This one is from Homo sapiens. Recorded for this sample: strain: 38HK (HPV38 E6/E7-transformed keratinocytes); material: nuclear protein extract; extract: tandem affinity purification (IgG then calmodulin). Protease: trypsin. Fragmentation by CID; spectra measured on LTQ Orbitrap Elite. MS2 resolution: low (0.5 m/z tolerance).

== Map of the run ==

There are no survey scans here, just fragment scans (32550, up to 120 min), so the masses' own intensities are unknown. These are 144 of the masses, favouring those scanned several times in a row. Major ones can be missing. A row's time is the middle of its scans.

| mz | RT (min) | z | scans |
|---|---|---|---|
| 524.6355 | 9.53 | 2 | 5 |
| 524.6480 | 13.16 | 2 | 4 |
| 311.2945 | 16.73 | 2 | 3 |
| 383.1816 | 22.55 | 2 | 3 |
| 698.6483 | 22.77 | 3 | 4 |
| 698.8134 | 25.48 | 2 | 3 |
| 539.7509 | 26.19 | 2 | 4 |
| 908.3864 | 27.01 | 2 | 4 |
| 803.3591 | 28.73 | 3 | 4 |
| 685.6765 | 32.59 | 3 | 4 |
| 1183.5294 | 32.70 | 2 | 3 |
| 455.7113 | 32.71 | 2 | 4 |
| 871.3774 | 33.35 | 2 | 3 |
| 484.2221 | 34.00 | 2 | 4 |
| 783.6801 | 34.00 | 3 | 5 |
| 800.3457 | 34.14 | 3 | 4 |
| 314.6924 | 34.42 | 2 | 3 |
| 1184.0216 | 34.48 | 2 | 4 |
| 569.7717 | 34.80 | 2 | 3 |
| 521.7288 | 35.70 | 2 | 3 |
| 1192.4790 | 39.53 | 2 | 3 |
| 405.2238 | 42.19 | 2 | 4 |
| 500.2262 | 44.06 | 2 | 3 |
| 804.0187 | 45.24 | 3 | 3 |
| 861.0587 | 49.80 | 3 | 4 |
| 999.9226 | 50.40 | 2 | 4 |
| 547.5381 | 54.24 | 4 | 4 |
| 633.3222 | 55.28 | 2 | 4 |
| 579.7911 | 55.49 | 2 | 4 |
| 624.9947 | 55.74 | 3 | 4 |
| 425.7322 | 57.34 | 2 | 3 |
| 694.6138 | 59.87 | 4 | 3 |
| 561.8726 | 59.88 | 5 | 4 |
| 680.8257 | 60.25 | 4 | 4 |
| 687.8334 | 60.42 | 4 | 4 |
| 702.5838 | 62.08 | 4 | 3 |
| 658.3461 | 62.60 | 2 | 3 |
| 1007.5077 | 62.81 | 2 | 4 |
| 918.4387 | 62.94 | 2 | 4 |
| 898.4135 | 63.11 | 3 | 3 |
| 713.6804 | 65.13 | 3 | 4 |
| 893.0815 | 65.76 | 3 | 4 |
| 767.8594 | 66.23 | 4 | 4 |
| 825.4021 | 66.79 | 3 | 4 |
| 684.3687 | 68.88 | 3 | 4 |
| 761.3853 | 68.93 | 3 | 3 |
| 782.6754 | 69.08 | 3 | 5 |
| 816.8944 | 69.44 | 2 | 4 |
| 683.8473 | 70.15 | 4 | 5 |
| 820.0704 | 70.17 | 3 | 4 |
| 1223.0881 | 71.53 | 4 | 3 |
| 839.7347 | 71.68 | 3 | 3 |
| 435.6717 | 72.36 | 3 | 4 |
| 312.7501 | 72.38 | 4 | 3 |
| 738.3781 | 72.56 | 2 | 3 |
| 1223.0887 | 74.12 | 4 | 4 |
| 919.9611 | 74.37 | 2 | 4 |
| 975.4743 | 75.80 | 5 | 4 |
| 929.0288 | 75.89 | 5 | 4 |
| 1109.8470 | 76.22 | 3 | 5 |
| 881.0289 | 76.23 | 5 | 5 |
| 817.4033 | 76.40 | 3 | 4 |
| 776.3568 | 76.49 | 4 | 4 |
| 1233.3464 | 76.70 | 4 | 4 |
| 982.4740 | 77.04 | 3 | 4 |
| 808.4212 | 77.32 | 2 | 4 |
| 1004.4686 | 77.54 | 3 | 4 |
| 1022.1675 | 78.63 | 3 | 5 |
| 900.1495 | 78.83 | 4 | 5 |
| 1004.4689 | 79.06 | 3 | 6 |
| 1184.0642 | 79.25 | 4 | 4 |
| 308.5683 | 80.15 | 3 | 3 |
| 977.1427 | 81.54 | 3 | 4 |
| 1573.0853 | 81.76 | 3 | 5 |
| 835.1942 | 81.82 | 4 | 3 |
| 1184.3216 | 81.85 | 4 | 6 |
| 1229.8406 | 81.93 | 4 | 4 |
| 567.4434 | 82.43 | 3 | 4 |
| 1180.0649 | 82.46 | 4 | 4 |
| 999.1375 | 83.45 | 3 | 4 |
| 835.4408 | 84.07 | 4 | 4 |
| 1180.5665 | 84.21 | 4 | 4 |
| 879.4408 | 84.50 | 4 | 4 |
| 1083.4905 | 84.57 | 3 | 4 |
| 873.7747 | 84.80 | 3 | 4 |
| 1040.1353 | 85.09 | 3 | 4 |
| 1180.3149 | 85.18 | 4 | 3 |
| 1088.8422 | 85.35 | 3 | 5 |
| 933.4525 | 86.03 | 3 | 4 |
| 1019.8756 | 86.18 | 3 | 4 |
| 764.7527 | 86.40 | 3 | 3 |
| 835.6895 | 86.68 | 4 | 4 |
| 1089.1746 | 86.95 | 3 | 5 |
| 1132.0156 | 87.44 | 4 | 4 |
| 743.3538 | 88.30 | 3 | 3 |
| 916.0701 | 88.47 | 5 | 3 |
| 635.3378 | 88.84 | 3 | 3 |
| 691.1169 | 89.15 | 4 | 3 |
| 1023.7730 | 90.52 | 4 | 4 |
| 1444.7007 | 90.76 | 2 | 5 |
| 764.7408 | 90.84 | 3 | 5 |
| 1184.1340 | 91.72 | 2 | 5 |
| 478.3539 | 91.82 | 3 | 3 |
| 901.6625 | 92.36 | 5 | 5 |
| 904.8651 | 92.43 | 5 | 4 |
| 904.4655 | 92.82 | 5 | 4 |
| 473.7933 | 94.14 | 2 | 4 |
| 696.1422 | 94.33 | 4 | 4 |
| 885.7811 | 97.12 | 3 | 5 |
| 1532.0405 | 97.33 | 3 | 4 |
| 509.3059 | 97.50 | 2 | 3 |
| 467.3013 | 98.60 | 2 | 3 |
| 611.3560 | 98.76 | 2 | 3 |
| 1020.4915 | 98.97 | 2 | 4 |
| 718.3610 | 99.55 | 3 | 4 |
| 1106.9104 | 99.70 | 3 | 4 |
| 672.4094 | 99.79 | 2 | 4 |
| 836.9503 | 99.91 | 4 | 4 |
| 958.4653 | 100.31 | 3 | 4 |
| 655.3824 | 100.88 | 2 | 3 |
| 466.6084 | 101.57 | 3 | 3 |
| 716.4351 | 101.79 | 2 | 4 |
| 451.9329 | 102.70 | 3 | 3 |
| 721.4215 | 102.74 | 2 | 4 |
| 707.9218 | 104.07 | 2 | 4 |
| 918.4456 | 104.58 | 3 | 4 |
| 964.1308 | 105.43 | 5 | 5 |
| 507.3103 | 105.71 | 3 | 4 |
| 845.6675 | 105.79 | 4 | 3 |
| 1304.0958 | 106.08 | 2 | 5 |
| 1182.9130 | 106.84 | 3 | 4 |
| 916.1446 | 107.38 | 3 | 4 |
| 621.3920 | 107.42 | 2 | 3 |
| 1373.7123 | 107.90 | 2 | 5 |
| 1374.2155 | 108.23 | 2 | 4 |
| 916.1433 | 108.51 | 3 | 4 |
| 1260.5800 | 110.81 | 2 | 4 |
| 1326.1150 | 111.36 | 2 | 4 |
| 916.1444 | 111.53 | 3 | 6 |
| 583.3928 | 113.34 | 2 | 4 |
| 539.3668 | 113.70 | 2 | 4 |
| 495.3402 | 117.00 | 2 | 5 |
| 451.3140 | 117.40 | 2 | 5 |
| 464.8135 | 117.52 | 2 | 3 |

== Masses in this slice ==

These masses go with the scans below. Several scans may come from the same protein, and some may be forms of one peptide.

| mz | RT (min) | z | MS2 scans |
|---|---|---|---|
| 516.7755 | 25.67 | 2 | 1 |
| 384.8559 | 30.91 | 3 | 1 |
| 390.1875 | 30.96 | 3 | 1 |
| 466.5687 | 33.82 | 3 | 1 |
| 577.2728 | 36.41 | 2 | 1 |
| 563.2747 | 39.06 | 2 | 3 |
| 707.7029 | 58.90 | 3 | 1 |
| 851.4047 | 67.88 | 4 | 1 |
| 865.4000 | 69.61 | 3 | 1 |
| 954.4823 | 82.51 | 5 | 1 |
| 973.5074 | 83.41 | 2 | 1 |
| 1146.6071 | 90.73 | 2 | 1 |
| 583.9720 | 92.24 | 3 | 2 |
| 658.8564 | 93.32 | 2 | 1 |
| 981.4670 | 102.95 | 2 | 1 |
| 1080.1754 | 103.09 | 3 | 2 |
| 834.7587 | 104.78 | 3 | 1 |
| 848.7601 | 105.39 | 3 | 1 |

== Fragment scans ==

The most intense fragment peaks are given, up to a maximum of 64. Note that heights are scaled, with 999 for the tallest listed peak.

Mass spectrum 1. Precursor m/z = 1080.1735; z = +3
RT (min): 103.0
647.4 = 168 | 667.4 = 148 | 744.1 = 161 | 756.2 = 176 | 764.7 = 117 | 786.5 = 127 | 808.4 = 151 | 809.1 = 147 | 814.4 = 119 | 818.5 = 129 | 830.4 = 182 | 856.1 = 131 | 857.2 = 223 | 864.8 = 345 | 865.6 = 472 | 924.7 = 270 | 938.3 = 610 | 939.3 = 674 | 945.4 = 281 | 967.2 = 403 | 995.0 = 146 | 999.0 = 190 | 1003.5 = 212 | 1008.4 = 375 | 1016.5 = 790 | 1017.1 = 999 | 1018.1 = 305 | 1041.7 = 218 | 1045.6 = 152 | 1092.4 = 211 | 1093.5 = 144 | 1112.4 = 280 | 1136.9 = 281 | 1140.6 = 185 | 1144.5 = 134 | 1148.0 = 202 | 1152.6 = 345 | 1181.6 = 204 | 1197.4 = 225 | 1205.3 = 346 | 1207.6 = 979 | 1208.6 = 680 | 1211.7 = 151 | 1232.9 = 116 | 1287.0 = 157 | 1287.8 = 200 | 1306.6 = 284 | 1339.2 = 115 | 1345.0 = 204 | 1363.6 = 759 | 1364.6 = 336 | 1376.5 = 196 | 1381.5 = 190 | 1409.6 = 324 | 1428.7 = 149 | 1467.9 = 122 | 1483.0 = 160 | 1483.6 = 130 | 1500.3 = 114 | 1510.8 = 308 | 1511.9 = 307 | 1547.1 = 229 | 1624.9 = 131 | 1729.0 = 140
Peaks accounted for: 667.4 y5; 830.4 y6; 945.4 y7; 1092.4 y8; 1207.6 y9; 1306.6 y10; 1363.6 y11; 1510.8 y12; 1197.4 y20++; 1232.9 y21++; 1287.8 b12; 744.1 b14++; 808.4 b15++; 1729.0 b16; 864.8 b16++; 938.3 b17++; 967.2 b18++; 1016.5 b19++; 1205.3 b22++; 1287.0 b23++; 1140.6 b11-H2O; 856.1 b16-H2O++; 818.5 a8; 1093.5 y8 isotope; 1208.6 y9 isotope; 1364.6 y11 isotope; 1511.9 y12 isotope
Sequences that fit: {"KLPGYTDAALQEAQEIFGVDFDYDEFEK": "99%"}

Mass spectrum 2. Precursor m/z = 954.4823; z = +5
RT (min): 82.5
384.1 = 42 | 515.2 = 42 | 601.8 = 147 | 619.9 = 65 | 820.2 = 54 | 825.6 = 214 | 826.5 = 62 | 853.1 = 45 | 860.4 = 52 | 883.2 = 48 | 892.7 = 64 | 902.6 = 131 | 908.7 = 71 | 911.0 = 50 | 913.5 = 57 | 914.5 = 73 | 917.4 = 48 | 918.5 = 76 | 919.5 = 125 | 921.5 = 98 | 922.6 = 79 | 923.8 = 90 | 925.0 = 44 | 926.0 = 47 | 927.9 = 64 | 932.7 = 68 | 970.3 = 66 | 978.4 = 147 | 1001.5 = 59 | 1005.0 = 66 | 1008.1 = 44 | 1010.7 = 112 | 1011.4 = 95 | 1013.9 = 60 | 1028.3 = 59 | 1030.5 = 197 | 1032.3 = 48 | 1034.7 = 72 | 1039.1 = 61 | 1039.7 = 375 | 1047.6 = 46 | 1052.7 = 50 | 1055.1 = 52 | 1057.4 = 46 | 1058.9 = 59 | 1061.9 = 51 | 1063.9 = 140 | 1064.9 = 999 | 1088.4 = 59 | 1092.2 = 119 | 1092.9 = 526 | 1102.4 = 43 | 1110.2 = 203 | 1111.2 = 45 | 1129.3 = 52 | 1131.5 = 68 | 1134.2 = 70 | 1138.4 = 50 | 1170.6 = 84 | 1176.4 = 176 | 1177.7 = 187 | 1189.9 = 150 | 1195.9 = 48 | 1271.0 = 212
Peaks accounted for: none made
Sequences that fit: none found

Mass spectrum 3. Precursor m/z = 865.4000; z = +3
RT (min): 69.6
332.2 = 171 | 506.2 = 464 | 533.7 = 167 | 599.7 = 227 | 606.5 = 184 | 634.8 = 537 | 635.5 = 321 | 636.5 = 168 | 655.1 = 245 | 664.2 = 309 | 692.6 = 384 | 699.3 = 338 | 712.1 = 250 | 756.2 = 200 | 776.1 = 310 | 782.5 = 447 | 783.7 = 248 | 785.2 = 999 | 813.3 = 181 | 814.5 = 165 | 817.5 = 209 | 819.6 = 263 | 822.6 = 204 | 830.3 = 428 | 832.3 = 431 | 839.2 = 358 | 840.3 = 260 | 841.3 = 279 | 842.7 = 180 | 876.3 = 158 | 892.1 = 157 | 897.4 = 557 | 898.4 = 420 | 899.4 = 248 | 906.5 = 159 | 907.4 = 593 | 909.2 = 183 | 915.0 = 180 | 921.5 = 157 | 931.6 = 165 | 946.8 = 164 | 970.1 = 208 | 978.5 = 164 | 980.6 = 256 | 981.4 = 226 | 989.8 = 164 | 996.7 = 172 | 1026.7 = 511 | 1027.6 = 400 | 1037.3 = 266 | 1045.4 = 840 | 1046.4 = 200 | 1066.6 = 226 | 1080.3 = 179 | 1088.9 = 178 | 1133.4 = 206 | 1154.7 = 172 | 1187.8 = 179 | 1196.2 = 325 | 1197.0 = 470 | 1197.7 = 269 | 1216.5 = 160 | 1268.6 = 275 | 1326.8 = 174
Peaks accounted for: 1326.8 y17; 970.1 y27++; 1268.6 b21; 634.8 b21++; 813.3 b27++; 841.3 b28++
Sequences that fit: {"AAGGGGGGGGGGGGGGGGGGVGGGGAGGGAGGGRSPVR": "55%", "TANPQWNQNITLPAM[Oxidation]FPSMC[Carbamidomethyl]EK": "5%", "other": "40%"}
Different peptides fit this precursor.

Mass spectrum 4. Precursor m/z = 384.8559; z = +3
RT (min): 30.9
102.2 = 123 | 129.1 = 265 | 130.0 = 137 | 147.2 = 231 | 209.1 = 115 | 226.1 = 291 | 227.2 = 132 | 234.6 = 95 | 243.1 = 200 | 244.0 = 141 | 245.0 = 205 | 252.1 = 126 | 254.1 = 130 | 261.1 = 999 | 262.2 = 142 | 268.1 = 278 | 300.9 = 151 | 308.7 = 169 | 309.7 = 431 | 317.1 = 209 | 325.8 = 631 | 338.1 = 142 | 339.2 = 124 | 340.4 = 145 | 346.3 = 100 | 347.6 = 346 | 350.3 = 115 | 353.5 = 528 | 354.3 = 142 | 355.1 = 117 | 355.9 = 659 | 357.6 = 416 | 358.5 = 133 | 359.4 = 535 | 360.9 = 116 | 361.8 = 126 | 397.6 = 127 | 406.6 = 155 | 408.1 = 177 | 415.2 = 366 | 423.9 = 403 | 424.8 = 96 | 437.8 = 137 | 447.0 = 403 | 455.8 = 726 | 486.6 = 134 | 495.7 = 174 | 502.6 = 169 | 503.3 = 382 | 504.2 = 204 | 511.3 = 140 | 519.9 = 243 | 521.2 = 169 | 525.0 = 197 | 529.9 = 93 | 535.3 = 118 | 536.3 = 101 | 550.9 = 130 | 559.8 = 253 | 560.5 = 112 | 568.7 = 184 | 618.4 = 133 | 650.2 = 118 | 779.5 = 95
Peaks accounted for: 147.2 y1; 261.1 y2; 503.3 y4; 252.1 y4++; 618.4 y5; 309.7 y5++; 455.8 y7++; 519.9 y8++; 535.3 b4; 268.1 b4++; 650.2 b5; 325.8 b5++; 447.0 b7++; 129.1 y1-H2O; 226.1 b2-NH3; 243.1 b2 or y2-H2O
Sequences that fit: {"NKYEDEINK": "99%"}

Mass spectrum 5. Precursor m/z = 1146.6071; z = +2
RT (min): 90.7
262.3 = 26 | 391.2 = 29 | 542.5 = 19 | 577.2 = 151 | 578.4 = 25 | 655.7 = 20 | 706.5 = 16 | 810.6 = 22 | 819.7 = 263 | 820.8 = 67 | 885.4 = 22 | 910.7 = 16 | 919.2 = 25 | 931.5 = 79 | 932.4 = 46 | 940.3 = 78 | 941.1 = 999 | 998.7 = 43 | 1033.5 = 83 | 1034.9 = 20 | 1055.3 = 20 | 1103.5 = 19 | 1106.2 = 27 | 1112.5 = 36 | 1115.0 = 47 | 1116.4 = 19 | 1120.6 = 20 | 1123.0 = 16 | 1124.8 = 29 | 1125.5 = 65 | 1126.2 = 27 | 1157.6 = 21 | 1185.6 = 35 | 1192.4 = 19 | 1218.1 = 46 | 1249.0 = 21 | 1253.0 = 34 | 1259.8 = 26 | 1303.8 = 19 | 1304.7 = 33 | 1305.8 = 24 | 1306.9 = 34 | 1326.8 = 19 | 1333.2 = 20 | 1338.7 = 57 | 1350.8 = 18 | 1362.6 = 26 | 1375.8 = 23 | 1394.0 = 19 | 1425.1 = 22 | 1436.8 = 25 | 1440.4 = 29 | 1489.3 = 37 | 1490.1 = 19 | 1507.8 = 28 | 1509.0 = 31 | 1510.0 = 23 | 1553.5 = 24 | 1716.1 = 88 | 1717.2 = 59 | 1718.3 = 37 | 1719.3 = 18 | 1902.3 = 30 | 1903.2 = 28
Peaks accounted for: 262.3 y2; 391.2 y3; 577.2 y5; 706.5 y6; 1033.5 y9; 1259.8 b11; 1716.1 b15; 1902.3 b17; 1436.8 y12-NH3; 1507.8 y13-NH3; 819.7 y14++ or y7; 1717.2 b15 isotope; 1903.2 b17 isotope
Sequences that fit: {"LALDLEIATYRTLLEGEESR": "99%"}

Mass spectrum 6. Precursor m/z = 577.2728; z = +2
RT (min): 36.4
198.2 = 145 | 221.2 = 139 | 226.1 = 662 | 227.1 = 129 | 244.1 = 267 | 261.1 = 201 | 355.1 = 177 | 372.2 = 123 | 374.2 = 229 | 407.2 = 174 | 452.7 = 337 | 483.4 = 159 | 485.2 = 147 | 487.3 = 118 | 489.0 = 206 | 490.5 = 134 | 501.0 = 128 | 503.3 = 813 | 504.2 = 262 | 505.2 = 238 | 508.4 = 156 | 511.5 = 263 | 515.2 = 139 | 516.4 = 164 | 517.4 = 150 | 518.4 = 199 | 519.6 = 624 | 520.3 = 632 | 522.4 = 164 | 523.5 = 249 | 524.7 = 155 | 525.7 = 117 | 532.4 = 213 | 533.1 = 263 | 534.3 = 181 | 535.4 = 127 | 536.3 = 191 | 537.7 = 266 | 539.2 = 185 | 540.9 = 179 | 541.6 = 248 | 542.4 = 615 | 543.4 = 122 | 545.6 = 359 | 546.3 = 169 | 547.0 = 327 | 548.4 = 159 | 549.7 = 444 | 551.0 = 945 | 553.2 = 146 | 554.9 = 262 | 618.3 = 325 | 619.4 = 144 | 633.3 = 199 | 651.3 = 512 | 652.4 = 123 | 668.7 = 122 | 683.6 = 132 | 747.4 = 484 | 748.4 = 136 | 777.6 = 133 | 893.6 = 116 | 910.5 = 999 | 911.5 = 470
Compared with scan 4, the neutral mass is about 0.99 Da heavier. Recurring here: that scan's y2, y4, y5 and y8++.
Peaks accounted for: 261.1 y2; 374.2 y3; 503.3 y4; 618.3 y5; 747.4 y6; 910.5 y7; 520.3 y8++; 244.1 b2; 407.2 b3; 536.3 b4; 651.3 b5; 485.2 y4-H2O; 226.1 b2-H2O; 633.3 b5-H2O; 504.2 y4 isotope; 619.4 y5 isotope; 652.4 b5 isotope; 748.4 y6 isotope; 911.5 y7 isotope
Sequences that fit: {"N[Deamidated]KYEDEINK": "95%"}

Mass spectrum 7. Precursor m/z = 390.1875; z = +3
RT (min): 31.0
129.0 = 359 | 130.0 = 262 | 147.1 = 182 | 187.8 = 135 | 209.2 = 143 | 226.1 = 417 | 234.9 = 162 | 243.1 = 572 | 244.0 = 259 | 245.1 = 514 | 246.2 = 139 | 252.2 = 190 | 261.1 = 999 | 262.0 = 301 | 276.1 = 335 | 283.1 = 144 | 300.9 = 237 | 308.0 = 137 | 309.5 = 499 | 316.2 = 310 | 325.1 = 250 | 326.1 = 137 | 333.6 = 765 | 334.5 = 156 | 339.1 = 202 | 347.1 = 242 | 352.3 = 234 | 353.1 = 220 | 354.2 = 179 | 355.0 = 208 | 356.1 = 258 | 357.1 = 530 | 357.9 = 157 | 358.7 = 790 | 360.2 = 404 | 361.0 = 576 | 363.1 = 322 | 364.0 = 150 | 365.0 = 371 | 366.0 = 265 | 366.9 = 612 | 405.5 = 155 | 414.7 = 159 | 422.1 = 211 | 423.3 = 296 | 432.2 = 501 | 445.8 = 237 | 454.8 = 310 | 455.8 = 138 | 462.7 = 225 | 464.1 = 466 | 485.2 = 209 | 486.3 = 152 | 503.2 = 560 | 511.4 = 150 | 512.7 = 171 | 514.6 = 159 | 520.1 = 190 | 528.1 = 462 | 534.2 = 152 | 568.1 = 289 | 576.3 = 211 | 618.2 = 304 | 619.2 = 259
Peaks accounted for: 147.1 y1; 261.1 y2; 503.2 y4; 252.2 y4++; 618.2 y5; 309.5 y5++; 520.1 y8++; 422.1 b3; 276.1 b4++; 333.6 b5++; 454.8 b7++; 129.0 y1-H2O
Sequences that fit: {"[Carbamyl]-SKYEDEINK": "85%", "other": "15%"}

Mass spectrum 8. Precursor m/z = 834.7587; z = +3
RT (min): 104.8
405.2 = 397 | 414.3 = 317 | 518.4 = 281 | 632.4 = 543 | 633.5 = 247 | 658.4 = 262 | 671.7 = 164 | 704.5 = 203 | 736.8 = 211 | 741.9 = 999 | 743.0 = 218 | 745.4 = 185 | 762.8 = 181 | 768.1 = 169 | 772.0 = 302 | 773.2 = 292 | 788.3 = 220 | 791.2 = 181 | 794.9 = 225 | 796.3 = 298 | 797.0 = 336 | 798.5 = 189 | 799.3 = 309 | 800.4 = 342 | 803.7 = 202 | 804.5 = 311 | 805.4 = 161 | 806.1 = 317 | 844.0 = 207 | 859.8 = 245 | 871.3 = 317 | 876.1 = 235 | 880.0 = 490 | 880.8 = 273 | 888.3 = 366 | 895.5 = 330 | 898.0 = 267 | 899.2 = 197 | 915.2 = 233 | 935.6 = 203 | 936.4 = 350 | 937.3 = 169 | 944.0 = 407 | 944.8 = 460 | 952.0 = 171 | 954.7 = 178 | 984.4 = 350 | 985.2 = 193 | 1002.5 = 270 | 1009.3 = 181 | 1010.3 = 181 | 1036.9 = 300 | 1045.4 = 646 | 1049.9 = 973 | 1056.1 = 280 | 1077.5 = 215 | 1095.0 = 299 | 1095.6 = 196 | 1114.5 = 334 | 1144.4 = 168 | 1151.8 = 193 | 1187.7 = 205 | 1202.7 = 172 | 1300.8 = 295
Peaks accounted for: 405.2 y3; 518.4 y4; 632.4 y5; 745.4 y6; 1002.5 y8; 1202.7 y10; 658.4 y11++; 944.8 y16++; 1045.4 y18++; 1095.0 y19++; 414.3 b4; 1187.7 b11; 1300.8 b12; 936.4 b17++; 1049.9 b19++; 1114.5 b20++; 741.9 b14-H2O++; 806.1 b15-H2O++; 633.5 y5 isotope
Sequences that fit: {"NSLVAEEAELMITVQELNLEEK": "99%"}

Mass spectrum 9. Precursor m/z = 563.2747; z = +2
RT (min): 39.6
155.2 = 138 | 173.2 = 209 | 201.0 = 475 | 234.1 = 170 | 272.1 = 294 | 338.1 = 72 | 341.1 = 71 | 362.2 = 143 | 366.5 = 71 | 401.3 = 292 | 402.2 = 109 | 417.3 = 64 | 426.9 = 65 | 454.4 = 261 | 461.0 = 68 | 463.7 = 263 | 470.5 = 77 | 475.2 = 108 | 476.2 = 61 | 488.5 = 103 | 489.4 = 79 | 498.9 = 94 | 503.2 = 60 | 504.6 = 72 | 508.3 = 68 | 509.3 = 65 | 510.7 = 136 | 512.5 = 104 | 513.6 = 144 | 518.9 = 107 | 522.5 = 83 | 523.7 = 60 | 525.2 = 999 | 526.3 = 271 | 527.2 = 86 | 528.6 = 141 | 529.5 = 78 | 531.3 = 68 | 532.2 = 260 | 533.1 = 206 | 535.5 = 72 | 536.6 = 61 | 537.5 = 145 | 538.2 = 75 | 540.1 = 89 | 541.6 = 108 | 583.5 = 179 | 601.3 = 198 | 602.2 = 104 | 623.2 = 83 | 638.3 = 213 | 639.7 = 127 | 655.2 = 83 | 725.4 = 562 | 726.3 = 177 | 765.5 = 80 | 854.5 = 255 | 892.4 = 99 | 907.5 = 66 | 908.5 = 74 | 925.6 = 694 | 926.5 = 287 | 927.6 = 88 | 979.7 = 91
Peaks accounted for: 234.1 y2; 362.2 y3; 525.2 y4; 638.3 y5; 725.4 y6; 854.5 y7; 925.6 y8; 201.0 b2; 272.1 b3; 401.3 b4; 601.3 b6; 892.4 b8; 979.7 b9; 508.3 y4-NH3; 907.5 y8-H2O; 908.5 y8-NH3; 173.2 a2; 402.2 b4 isotope; 526.3 y4 isotope; 602.2 b6 isotope; 726.3 y6 isotope; 926.5 y8 isotope
Sequences that fit: {"AEAESLYQSK": "99%"}

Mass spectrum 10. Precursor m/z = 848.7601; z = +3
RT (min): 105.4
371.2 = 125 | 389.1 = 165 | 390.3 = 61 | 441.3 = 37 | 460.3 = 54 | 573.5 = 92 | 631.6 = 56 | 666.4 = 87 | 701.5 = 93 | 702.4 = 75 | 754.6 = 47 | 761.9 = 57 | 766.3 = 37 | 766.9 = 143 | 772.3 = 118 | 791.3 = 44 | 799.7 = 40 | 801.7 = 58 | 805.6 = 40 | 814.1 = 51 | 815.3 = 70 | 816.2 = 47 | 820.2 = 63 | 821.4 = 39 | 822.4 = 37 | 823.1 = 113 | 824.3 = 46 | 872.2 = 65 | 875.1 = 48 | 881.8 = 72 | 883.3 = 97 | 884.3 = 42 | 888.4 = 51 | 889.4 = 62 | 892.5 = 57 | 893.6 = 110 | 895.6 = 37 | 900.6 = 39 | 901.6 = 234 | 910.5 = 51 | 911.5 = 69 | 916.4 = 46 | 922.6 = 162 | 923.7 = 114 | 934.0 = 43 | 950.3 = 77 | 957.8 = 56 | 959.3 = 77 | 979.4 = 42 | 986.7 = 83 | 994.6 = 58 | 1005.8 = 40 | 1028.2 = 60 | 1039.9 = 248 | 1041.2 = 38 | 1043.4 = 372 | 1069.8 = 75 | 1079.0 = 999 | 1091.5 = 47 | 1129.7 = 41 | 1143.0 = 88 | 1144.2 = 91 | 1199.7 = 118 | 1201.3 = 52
Peaks accounted for: 389.1 y3; 460.3 y4; 573.5 y5; 701.5 y6; 772.3 y7; 900.6 y8; 888.4 b8; 666.4 b12++; 823.1 b15++; 922.6 b17++; 986.7 b18++; 1043.4 b19++; 1079.0 b20++; 1143.0 b21++; 1199.7 b22++; 371.2 y3-H2O; 390.3 y3 isotope
Sequences that fit: {"[Carbamidomethyl]-LEGDSTDLSDQIAELQAQIAELK": "30%", "other": "70%"}

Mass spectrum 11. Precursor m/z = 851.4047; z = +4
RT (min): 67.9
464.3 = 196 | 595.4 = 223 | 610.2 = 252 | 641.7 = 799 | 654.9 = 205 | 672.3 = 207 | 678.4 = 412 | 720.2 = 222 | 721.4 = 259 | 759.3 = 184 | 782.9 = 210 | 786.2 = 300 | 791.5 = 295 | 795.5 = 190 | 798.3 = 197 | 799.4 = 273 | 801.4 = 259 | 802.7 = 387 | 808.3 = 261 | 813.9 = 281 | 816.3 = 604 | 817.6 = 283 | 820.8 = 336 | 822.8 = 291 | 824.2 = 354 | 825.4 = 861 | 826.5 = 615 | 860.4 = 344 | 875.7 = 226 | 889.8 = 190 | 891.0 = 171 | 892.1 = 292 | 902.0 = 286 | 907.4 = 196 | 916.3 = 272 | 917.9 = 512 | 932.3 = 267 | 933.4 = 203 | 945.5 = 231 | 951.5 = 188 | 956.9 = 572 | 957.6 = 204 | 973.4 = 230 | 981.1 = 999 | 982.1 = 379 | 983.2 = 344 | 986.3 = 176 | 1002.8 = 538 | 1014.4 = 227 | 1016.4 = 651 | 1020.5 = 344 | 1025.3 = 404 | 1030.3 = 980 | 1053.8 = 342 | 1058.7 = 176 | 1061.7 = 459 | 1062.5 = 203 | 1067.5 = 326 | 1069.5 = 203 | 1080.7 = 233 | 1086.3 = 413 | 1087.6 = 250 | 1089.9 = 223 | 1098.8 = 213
Peaks accounted for: 464.3 y4; 801.4 y7; 916.3 y8; 721.4 y12++; 1061.7 y18++; 1002.8 y26+++; 610.2 b5; 860.4 b15++; 917.9 b16++; 1025.3 b18++; 1098.8 b19++; 956.9 b24+++; 1067.5 b27+++; 1086.3 b28+++; 808.3 b7-H2O
Sequences that fit: {"[Carbamyl]-VVRPDSELGERPPEDNQSFQYDHEAFLGK": "75%", "other": "25%"}

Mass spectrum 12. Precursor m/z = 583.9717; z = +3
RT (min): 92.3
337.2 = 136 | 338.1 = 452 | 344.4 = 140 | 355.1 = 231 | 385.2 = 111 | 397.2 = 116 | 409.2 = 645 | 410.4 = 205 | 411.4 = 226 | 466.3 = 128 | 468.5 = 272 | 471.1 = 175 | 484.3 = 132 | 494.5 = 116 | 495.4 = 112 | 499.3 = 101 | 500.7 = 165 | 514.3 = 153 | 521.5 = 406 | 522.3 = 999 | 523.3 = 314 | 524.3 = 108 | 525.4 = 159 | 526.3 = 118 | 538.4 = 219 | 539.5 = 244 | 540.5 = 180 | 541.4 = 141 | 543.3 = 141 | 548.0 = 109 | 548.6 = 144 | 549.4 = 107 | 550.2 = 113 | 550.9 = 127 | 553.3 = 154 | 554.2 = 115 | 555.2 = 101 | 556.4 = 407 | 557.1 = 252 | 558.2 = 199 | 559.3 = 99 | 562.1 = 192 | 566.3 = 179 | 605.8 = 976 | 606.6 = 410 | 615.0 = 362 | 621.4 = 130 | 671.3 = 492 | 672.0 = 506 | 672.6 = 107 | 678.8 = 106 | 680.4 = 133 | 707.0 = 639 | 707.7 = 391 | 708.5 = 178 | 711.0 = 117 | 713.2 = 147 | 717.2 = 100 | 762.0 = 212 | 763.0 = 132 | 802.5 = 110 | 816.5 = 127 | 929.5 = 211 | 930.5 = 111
Peaks accounted for: 338.1 y2; 409.2 y3; 522.3 y4; 621.4 y5; 708.5 y6; 762.0 y14++; 929.5 b9; 521.5 b10++; 615.0 b12++; 671.3 b13++; 707.0 b14++; 556.4 b11-H2O++; 605.8 b12-H2O++; 410.4 y3 isotope; 523.3 y4 isotope; 930.5 b9 isotope
Sequences that fit: {"[Carbamidomethyl]-GLGTDEDAIISVLAYR": "60%", "GLGTDED[Carbamidomethyl]AIISVLAYR": "5%", "other": "35%"}
The peaks do not settle the modification site.

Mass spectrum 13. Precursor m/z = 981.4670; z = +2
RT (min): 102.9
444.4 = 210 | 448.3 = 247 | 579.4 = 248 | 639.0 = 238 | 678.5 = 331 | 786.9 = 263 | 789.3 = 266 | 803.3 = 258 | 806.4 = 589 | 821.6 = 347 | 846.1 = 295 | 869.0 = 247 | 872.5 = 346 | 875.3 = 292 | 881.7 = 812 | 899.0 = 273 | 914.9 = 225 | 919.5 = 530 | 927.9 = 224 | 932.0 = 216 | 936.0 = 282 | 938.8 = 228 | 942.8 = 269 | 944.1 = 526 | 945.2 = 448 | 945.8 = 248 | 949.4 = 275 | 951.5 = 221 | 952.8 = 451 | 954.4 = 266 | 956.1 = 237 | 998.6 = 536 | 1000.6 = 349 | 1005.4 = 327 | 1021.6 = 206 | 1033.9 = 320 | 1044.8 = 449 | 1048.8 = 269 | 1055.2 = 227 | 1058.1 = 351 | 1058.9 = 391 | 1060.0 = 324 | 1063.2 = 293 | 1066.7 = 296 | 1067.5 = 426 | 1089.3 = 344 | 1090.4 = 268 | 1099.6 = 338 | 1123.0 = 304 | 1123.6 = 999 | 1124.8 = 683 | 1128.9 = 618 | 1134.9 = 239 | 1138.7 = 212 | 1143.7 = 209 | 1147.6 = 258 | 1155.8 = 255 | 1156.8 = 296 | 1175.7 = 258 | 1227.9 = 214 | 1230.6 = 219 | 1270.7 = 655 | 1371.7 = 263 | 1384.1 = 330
Peaks accounted for: 448.3 y4; 579.4 y5; 678.5 y6; 806.4 y7; 919.5 y8; 1066.7 y9; 1123.6 y10; 1270.7 y11; 1371.7 y12; 881.7 y16++; 444.4 b5; 789.3 y7-NH3; 1138.7 b11-H2O; 1124.8 y10 isotope
Sequences that fit: {"SLGADFTFGFIQVMDGEK": "99%"}

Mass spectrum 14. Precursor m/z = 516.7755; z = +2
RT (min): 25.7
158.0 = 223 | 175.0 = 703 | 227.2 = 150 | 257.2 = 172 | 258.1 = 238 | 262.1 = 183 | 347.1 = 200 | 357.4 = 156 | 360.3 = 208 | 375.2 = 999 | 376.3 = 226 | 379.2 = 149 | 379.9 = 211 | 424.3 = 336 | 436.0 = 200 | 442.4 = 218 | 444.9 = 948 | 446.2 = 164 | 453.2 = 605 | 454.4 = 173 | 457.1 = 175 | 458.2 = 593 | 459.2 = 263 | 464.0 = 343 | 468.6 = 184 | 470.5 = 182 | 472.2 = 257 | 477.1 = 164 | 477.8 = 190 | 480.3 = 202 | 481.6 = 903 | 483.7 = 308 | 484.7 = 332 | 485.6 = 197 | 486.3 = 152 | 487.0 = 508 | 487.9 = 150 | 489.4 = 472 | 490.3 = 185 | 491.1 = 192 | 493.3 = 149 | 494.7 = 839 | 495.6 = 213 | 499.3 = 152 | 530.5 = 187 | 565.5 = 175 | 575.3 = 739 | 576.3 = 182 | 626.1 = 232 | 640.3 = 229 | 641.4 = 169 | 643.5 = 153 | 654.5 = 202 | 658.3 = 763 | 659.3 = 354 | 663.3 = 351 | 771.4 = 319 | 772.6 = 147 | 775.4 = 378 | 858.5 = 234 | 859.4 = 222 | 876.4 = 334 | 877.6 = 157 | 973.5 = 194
Peaks accounted for: 175.0 y1; 262.1 y2; 375.2 y3; 575.3 y5; 775.4 y7; 876.4 y8; 258.1 b2; 458.2 b4; 658.3 b6; 771.4 b7; 858.5 b8; 486.3 y4-H2O; 640.3 b6-H2O; 376.3 y3 isotope; 576.3 y5 isotope; 659.3 b6 isotope; 772.6 b7 isotope; 877.6 y8 isotope
Sequences that fit: {"RTAEAELSR": "99%"}

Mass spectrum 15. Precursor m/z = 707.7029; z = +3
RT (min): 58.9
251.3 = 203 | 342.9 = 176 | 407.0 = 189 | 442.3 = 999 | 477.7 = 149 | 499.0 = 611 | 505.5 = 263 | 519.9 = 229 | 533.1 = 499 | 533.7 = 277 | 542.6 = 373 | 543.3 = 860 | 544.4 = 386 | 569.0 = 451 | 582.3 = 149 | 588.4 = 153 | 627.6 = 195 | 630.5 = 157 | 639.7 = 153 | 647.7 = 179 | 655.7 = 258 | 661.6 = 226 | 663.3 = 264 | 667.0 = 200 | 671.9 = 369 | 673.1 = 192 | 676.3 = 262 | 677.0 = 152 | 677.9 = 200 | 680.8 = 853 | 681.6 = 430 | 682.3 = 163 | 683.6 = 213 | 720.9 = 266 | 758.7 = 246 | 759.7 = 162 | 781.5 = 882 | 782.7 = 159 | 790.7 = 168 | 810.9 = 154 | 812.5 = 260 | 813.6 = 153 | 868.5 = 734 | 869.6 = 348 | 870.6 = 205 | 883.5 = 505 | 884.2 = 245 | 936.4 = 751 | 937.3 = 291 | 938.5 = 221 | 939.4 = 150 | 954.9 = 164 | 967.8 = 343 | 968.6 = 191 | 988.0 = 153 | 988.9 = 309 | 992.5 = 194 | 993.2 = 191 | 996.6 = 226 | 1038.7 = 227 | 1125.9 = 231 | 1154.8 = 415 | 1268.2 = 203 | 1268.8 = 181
Peaks accounted for: 543.3 y5; 680.8 y6; 781.5 y7; 868.5 y8; 967.8 y9; 1038.7 y10; 519.9 y10++; 1125.9 y11; 655.7 y13++; 936.4 y17++; 992.5 y18++; 251.3 b2; 342.9 b5++; 812.5 b6; 407.0 b6++; 883.5 b7; 442.3 b7++; 996.6 b8; 499.0 b8++; 542.6 b9++; 1154.8 b10; 627.6 b11++; 988.0 b18++; 569.0 b10-H2O++; 968.6 a8; 544.4 y5 isotope; 813.6 b6 isotope; 869.6 y8 isotope
Sequences that fit: {"HLC[Carbamidomethyl]C[Carbamidomethyl]LQALSAVSTHPSIVK": "99%"}

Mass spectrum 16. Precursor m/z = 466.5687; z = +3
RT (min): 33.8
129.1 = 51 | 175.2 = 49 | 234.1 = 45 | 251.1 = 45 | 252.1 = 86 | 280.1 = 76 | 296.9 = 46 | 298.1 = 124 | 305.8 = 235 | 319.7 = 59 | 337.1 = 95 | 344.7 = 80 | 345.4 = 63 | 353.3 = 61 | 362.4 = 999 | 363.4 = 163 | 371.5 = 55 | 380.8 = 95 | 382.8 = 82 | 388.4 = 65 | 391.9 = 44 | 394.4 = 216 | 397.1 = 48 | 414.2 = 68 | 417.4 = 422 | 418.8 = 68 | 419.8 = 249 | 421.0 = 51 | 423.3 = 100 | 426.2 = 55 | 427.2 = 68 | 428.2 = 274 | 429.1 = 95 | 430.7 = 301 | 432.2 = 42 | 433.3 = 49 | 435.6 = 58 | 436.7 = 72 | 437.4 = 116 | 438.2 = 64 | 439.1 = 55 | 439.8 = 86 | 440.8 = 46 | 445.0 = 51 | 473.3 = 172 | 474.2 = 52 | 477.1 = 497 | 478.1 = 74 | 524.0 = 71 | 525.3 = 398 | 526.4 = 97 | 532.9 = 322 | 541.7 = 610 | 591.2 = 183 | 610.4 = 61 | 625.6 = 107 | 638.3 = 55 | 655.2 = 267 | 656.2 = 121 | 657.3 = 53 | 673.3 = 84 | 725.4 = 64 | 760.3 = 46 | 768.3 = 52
Relative to scan 9, this peptide measures about 272.15 Da heavier. Recurring here: scan 9's y2, y3, y4, y5 and y6. Shifted by that mass: scan 9's b2 to 473.3 (b4 here), b4 to 673.3 (b6 here).
Peaks accounted for: 234.1 y2; 362.4 y3; 525.3 y4; 638.3 y5; 725.4 y6; 473.3 b4; 673.3 b6; 337.1 b6++; 760.3 b7; 380.8 b7++; 437.4 b8++; 655.2 b6-H2O; 428.2 y7++ or b8-H2O++; 474.2 b4 isotope; 526.4 y4 isotope; 656.2 b6-H2O isotope
Sequences that fit: {"[Carbamidomethyl]-SKAEAESLYQSK": "55%", "SK[Carbamidomethyl]AEAESLYQSK": "10%", "SKAE[Carbamidomethyl]AESLYQSK": "5%", "other": "30%"}
The peaks do not settle the modification site.

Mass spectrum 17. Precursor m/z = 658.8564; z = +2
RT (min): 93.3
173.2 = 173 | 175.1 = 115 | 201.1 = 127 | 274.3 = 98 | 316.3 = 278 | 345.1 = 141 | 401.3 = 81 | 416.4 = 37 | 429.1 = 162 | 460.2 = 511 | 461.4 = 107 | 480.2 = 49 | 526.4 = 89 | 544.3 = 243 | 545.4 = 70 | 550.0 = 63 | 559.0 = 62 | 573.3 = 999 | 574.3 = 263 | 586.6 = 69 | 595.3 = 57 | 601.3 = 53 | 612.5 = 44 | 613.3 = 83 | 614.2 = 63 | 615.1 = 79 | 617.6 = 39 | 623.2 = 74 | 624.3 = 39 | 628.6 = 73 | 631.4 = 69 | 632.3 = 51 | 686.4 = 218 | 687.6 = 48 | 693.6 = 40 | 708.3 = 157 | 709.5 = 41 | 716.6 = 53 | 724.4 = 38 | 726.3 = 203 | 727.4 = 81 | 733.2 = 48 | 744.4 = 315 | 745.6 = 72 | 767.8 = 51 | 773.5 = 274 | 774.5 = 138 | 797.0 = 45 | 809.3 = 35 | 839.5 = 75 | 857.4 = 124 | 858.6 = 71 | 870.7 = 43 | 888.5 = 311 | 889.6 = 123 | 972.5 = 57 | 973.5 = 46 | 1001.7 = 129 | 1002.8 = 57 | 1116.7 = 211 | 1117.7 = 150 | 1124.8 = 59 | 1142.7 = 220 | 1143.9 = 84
Peaks accounted for: 175.1 y1; 274.3 y2; 345.1 y3; 460.2 y4; 573.3 y5; 686.4 y6; 773.5 y7; 888.5 y8; 1001.7 y9; 1116.7 y10; 559.0 y10++; 201.1 b2; 316.3 b3; 429.1 b4; 544.3 b5; 631.4 b6; 744.4 b7; 857.4 b8; 972.5 b9; 1142.7 b11; 526.4 b5-H2O; 613.3 b6-H2O; 726.3 b7-H2O; 839.5 b8-H2O; 1124.8 b11-H2O; 173.2 a2; 401.3 a4; 461.4 y4 isotope; 545.4 b5 isotope; 574.3 y5 isotope; 687.6 y6 isotope; 727.4 b7-H2O isotope; 774.5 y7 isotope; 889.6 y8 isotope; 1002.8 y9 isotope; 1117.7 y10 isotope; 1143.9 b11 isotope
Sequences that fit: {"SLDLDSIIDAVR": "99%"}

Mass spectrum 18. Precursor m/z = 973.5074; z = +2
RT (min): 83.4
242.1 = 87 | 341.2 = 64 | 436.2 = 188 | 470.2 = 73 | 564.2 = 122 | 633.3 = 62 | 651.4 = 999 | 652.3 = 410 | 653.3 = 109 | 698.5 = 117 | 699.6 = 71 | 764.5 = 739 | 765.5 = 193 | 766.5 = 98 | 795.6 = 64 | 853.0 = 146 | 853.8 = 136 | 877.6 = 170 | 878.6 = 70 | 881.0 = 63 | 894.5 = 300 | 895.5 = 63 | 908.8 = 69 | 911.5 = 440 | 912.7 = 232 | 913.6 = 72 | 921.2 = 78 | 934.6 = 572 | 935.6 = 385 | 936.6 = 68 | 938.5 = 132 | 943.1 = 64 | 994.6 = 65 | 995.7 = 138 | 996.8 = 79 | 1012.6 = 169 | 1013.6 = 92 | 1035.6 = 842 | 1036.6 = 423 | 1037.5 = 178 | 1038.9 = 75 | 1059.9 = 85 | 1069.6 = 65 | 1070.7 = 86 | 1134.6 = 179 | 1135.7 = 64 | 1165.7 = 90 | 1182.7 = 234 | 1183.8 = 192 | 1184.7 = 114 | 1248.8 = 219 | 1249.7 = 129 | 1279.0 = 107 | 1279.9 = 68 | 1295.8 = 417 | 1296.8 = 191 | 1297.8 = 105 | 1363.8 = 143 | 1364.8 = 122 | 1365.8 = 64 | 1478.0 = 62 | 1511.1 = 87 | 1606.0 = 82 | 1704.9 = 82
Peaks accounted for: 436.2 y4; 564.2 y5; 651.4 y6; 764.5 y7; 877.6 y8; 934.6 y9; 1035.6 y10; 1134.6 y11; 1248.8 y12; 1363.8 y13; 1606.0 y15; 1704.9 y16; 853.0 y16++; 242.1 b2; 341.2 b3; 470.2 b4; 698.5 b6; 911.5 b8; 1012.6 b9; 1069.6 b10; 1182.7 b11; 1295.8 b12; 633.3 y6-H2O; 795.6 b7-NH3; 894.5 b8-NH3; 994.6 b9-H2O; 1165.7 b11-NH3; 652.3 y6 isotope; 765.5 y7 isotope; 878.6 y8 isotope; 895.5 b8-NH3 isotope; 912.7 b8 isotope; 935.6 y9 isotope; 1013.6 b9 isotope; 1036.6 y10 isotope; 1135.7 y11 isotope; 1183.8 b11 isotope; 1249.7 y12 isotope; 1296.8 b12 isotope
Sequences that fit: {"LQVELDNVTGLLSQSDSK": "99%"}

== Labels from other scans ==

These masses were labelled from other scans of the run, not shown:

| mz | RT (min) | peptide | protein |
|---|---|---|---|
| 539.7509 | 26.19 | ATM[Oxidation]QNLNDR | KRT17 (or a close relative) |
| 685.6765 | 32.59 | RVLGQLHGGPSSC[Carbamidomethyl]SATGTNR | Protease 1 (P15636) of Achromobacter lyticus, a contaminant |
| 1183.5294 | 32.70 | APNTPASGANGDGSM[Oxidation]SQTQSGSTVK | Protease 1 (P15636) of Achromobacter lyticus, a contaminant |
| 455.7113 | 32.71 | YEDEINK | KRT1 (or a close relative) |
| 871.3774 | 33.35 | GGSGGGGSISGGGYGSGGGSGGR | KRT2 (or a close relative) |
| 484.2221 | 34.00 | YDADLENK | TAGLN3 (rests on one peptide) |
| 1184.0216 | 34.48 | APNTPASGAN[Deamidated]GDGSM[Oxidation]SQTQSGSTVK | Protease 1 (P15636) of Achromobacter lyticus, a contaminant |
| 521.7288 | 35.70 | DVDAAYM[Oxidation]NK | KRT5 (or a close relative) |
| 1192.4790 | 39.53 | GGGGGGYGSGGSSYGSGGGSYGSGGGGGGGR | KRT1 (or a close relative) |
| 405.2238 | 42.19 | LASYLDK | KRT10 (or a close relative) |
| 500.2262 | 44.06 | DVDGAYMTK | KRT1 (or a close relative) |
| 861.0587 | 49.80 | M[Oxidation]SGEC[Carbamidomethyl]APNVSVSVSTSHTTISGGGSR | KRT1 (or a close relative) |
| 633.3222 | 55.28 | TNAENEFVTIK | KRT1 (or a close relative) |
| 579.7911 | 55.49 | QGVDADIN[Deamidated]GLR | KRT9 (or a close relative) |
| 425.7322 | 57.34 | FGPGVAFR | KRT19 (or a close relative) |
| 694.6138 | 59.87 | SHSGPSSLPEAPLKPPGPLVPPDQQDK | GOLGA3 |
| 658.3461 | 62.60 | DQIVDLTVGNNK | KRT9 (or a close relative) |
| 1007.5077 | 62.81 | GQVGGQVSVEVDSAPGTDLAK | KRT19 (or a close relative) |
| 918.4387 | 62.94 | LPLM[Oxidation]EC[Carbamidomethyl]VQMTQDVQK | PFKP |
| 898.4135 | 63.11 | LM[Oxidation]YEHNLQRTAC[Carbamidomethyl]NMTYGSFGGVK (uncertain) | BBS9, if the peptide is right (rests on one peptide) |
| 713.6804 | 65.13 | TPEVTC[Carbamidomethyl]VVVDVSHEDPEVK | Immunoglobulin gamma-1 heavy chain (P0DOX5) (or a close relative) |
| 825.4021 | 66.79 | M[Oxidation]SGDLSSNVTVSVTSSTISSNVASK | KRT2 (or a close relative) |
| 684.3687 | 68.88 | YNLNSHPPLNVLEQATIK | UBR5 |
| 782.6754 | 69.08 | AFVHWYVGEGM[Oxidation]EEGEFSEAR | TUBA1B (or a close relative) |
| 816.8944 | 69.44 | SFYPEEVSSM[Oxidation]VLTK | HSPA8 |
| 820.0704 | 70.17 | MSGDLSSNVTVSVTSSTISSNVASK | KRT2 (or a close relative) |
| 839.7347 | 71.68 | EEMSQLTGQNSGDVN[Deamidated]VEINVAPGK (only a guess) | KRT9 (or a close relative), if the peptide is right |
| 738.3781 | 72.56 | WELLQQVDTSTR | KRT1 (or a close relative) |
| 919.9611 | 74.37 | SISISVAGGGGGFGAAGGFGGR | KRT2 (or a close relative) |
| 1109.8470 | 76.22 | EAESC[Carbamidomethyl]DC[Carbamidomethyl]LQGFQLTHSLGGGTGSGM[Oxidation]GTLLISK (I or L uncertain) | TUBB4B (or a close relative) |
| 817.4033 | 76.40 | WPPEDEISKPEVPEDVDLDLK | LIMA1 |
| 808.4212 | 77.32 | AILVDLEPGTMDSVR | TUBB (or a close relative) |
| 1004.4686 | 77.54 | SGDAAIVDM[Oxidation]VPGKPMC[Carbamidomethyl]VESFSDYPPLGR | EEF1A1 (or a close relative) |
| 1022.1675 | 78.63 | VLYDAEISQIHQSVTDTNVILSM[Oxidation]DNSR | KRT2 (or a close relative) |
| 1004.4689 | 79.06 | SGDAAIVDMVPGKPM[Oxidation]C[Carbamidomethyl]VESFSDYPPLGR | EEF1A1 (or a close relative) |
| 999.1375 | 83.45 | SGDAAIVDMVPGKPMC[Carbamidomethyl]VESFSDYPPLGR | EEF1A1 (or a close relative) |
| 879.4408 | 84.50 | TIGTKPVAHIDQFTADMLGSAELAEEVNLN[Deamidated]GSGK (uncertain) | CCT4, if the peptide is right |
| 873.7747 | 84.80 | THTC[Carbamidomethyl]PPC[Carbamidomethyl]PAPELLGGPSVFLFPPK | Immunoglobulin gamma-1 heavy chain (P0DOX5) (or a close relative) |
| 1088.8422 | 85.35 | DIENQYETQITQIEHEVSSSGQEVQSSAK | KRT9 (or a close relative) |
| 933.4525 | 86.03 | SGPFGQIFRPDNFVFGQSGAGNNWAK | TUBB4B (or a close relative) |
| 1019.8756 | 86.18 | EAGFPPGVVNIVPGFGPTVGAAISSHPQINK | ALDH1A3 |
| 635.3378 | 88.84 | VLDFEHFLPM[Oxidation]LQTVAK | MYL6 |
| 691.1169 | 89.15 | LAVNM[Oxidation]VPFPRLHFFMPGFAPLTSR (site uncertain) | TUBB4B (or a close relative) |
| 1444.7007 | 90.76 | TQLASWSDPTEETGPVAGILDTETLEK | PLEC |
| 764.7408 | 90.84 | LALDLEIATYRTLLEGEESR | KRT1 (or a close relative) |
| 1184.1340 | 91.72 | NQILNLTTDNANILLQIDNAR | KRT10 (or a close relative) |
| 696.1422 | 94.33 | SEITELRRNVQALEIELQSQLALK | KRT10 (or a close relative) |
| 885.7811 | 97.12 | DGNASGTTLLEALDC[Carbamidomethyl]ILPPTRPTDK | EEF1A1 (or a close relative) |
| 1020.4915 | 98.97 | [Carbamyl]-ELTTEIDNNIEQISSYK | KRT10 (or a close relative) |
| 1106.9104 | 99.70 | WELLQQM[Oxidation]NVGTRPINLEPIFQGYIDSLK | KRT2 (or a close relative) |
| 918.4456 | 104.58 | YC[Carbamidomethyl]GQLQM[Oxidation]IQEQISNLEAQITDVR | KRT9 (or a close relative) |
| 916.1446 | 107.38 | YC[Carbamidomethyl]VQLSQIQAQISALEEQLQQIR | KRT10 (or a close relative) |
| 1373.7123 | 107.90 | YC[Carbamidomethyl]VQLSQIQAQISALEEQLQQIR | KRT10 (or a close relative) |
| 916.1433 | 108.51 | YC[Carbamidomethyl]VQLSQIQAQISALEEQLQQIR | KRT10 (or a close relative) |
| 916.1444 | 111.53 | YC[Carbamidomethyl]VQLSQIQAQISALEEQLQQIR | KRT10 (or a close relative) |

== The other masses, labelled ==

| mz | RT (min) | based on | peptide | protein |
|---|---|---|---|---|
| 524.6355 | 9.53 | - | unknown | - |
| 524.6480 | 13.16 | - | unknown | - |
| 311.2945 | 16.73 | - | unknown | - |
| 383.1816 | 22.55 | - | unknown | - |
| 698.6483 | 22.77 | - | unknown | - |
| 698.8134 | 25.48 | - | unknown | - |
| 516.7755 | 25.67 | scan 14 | RTAEAELSR | GOLGA3 |
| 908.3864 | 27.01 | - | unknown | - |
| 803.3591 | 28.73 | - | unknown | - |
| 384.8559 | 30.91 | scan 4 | NKYEDEINK | KRT1 (or a close relative) |
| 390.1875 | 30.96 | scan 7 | [Carbamyl]-SKYEDEINK | KRT77 (or a close relative) |
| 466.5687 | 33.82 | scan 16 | [Carbamidomethyl]-SKAEAESLYQSK (uncertain) | KRT1 (or a close relative), if the peptide is right |
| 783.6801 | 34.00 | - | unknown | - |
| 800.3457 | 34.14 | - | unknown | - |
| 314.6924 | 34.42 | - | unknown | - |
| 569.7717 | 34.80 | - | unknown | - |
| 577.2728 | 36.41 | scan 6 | N[Deamidated]KYEDEINK | KRT1 (or a close relative) |
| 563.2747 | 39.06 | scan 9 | AEAESLYQSK | KRT1 (or a close relative) |
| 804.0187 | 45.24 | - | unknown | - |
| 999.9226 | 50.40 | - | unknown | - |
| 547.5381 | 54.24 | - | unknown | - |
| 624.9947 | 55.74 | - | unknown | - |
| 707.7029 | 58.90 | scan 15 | HLC[Carbamidomethyl]C[Carbamidomethyl]LQALSAVSTHPSIVK | MMS19 |
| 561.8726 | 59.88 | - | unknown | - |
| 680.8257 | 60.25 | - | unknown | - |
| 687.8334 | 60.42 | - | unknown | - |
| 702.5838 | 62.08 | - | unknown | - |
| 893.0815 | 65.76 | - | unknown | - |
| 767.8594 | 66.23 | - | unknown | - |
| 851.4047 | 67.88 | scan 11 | [Carbamyl]-VVRPDSELGERPPEDNQSFQYDHEAFLGK (uncertain) | RCN1, if the peptide is right |
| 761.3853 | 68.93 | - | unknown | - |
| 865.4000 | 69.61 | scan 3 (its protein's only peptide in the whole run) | AAGGGGGGGGGGGGGGGGGGVGGGGAGGGAGGGRSPVR (uncertain) | SHOX2, if the peptide is right (rests on one peptide) |
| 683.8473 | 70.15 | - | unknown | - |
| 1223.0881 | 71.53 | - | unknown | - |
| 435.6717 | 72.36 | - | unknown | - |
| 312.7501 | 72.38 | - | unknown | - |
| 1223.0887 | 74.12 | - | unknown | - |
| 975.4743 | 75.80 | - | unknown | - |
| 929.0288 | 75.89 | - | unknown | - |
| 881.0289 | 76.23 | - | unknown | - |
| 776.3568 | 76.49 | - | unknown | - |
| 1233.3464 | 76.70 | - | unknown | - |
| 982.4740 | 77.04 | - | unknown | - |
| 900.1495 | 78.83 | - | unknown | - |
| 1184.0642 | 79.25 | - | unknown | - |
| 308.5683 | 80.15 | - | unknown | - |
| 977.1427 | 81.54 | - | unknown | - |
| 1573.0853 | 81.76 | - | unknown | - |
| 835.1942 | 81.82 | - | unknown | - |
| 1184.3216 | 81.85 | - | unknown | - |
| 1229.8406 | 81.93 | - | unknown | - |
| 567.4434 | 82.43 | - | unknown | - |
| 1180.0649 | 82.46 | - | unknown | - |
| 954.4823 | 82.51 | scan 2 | unknown | - |
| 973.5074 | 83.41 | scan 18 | LQVELDNVTGLLSQSDSK | MYH9 |
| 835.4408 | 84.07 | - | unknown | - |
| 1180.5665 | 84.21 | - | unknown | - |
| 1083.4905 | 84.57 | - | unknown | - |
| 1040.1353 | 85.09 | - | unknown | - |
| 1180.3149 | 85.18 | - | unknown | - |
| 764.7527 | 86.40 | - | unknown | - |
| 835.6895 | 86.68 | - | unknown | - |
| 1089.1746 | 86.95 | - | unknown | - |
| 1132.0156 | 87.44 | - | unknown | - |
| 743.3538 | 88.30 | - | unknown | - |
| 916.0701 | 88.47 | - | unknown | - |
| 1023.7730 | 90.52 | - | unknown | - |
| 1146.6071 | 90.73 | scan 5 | LALDLEIATYRTLLEGEESR | KRT1 (or a close relative) |
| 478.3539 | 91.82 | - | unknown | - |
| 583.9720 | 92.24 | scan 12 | [Carbamidomethyl]-GLGTDEDAIISVLAYR (uncertain) | ANXA4, if the peptide is right |
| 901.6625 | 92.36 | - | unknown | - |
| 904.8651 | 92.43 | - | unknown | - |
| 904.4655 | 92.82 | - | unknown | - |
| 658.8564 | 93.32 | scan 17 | SLDLDSIIDAVR | KRT77 (or a close relative) |
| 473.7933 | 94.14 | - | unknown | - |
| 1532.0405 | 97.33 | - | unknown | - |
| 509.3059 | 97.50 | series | probably a PEG-type polymer or detergent, one of a series with steps of C2H4O | - |
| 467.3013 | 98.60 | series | probably a PEG-type polymer or detergent, one of a series with steps of C2H4O | - |
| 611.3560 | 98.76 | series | probably a PEG-type polymer or detergent, one of a series with steps of C2H4O | - |
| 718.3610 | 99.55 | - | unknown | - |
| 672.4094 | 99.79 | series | probably a PEG-type polymer or detergent, one of a series with steps of C2H4O | - |
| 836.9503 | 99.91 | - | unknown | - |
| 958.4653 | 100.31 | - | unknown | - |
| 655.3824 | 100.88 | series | probably a PEG-type polymer or detergent, one of a series with steps of C2H4O | - |
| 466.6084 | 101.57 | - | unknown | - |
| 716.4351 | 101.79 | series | probably a PEG-type polymer or detergent, one of a series with steps of C2H4O | - |
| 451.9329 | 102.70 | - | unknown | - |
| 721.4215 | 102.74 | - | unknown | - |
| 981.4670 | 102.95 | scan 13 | SLGADFTFGFIQVMDGEK | MMS19 |
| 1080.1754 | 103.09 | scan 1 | KLPGYTDAALQEAQEIFGVDFDYDEFEK | SUPT6H |
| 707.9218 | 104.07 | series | probably a PEG-type polymer or detergent, one of a series with steps of C2H4O | - |
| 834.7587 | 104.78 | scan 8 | NSLVAEEAELMITVQELNLEEK | MICAL1 |
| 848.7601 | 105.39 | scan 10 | [Carbamidomethyl]-LEGDSTDLSDQIAELQAQIAELK (only a guess) | MYH9, if the peptide is right |
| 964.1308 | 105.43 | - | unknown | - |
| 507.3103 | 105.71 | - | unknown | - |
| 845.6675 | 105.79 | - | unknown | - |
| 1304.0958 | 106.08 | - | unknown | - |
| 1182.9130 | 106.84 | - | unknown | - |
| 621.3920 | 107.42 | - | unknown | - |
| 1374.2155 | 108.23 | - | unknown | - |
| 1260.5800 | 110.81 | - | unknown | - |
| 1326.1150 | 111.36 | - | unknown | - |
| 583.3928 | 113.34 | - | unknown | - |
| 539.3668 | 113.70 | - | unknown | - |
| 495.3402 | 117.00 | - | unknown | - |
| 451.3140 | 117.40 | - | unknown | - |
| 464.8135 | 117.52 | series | probably a PEG-type polymer or detergent, one of a series with steps of C2H4O | - |

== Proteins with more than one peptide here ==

- Scans 4, 5, 6 and 9: 3 peptides of Keratin, type II cytoskeletal 1 (KRT1, P04264). These scans cover residues 268-276, 367-376 and 473-492 of its 644 residues. 1 of the peptides could also come from a close relative. Scan 16 may belong here too.
- Scans 7 and 17: 2 peptides of Keratin, type II cytoskeletal 1b (KRT77, Q7Z794). These scans cover residues 252-260 and 328-339 of its 578 residues.
- Scans 13 and 15: 2 peptides of MMS19 nucleotide excision repair protein homolog (MMS19, Q96T76). These scans cover residues 168-185 and 552-570 of its 1030 residues.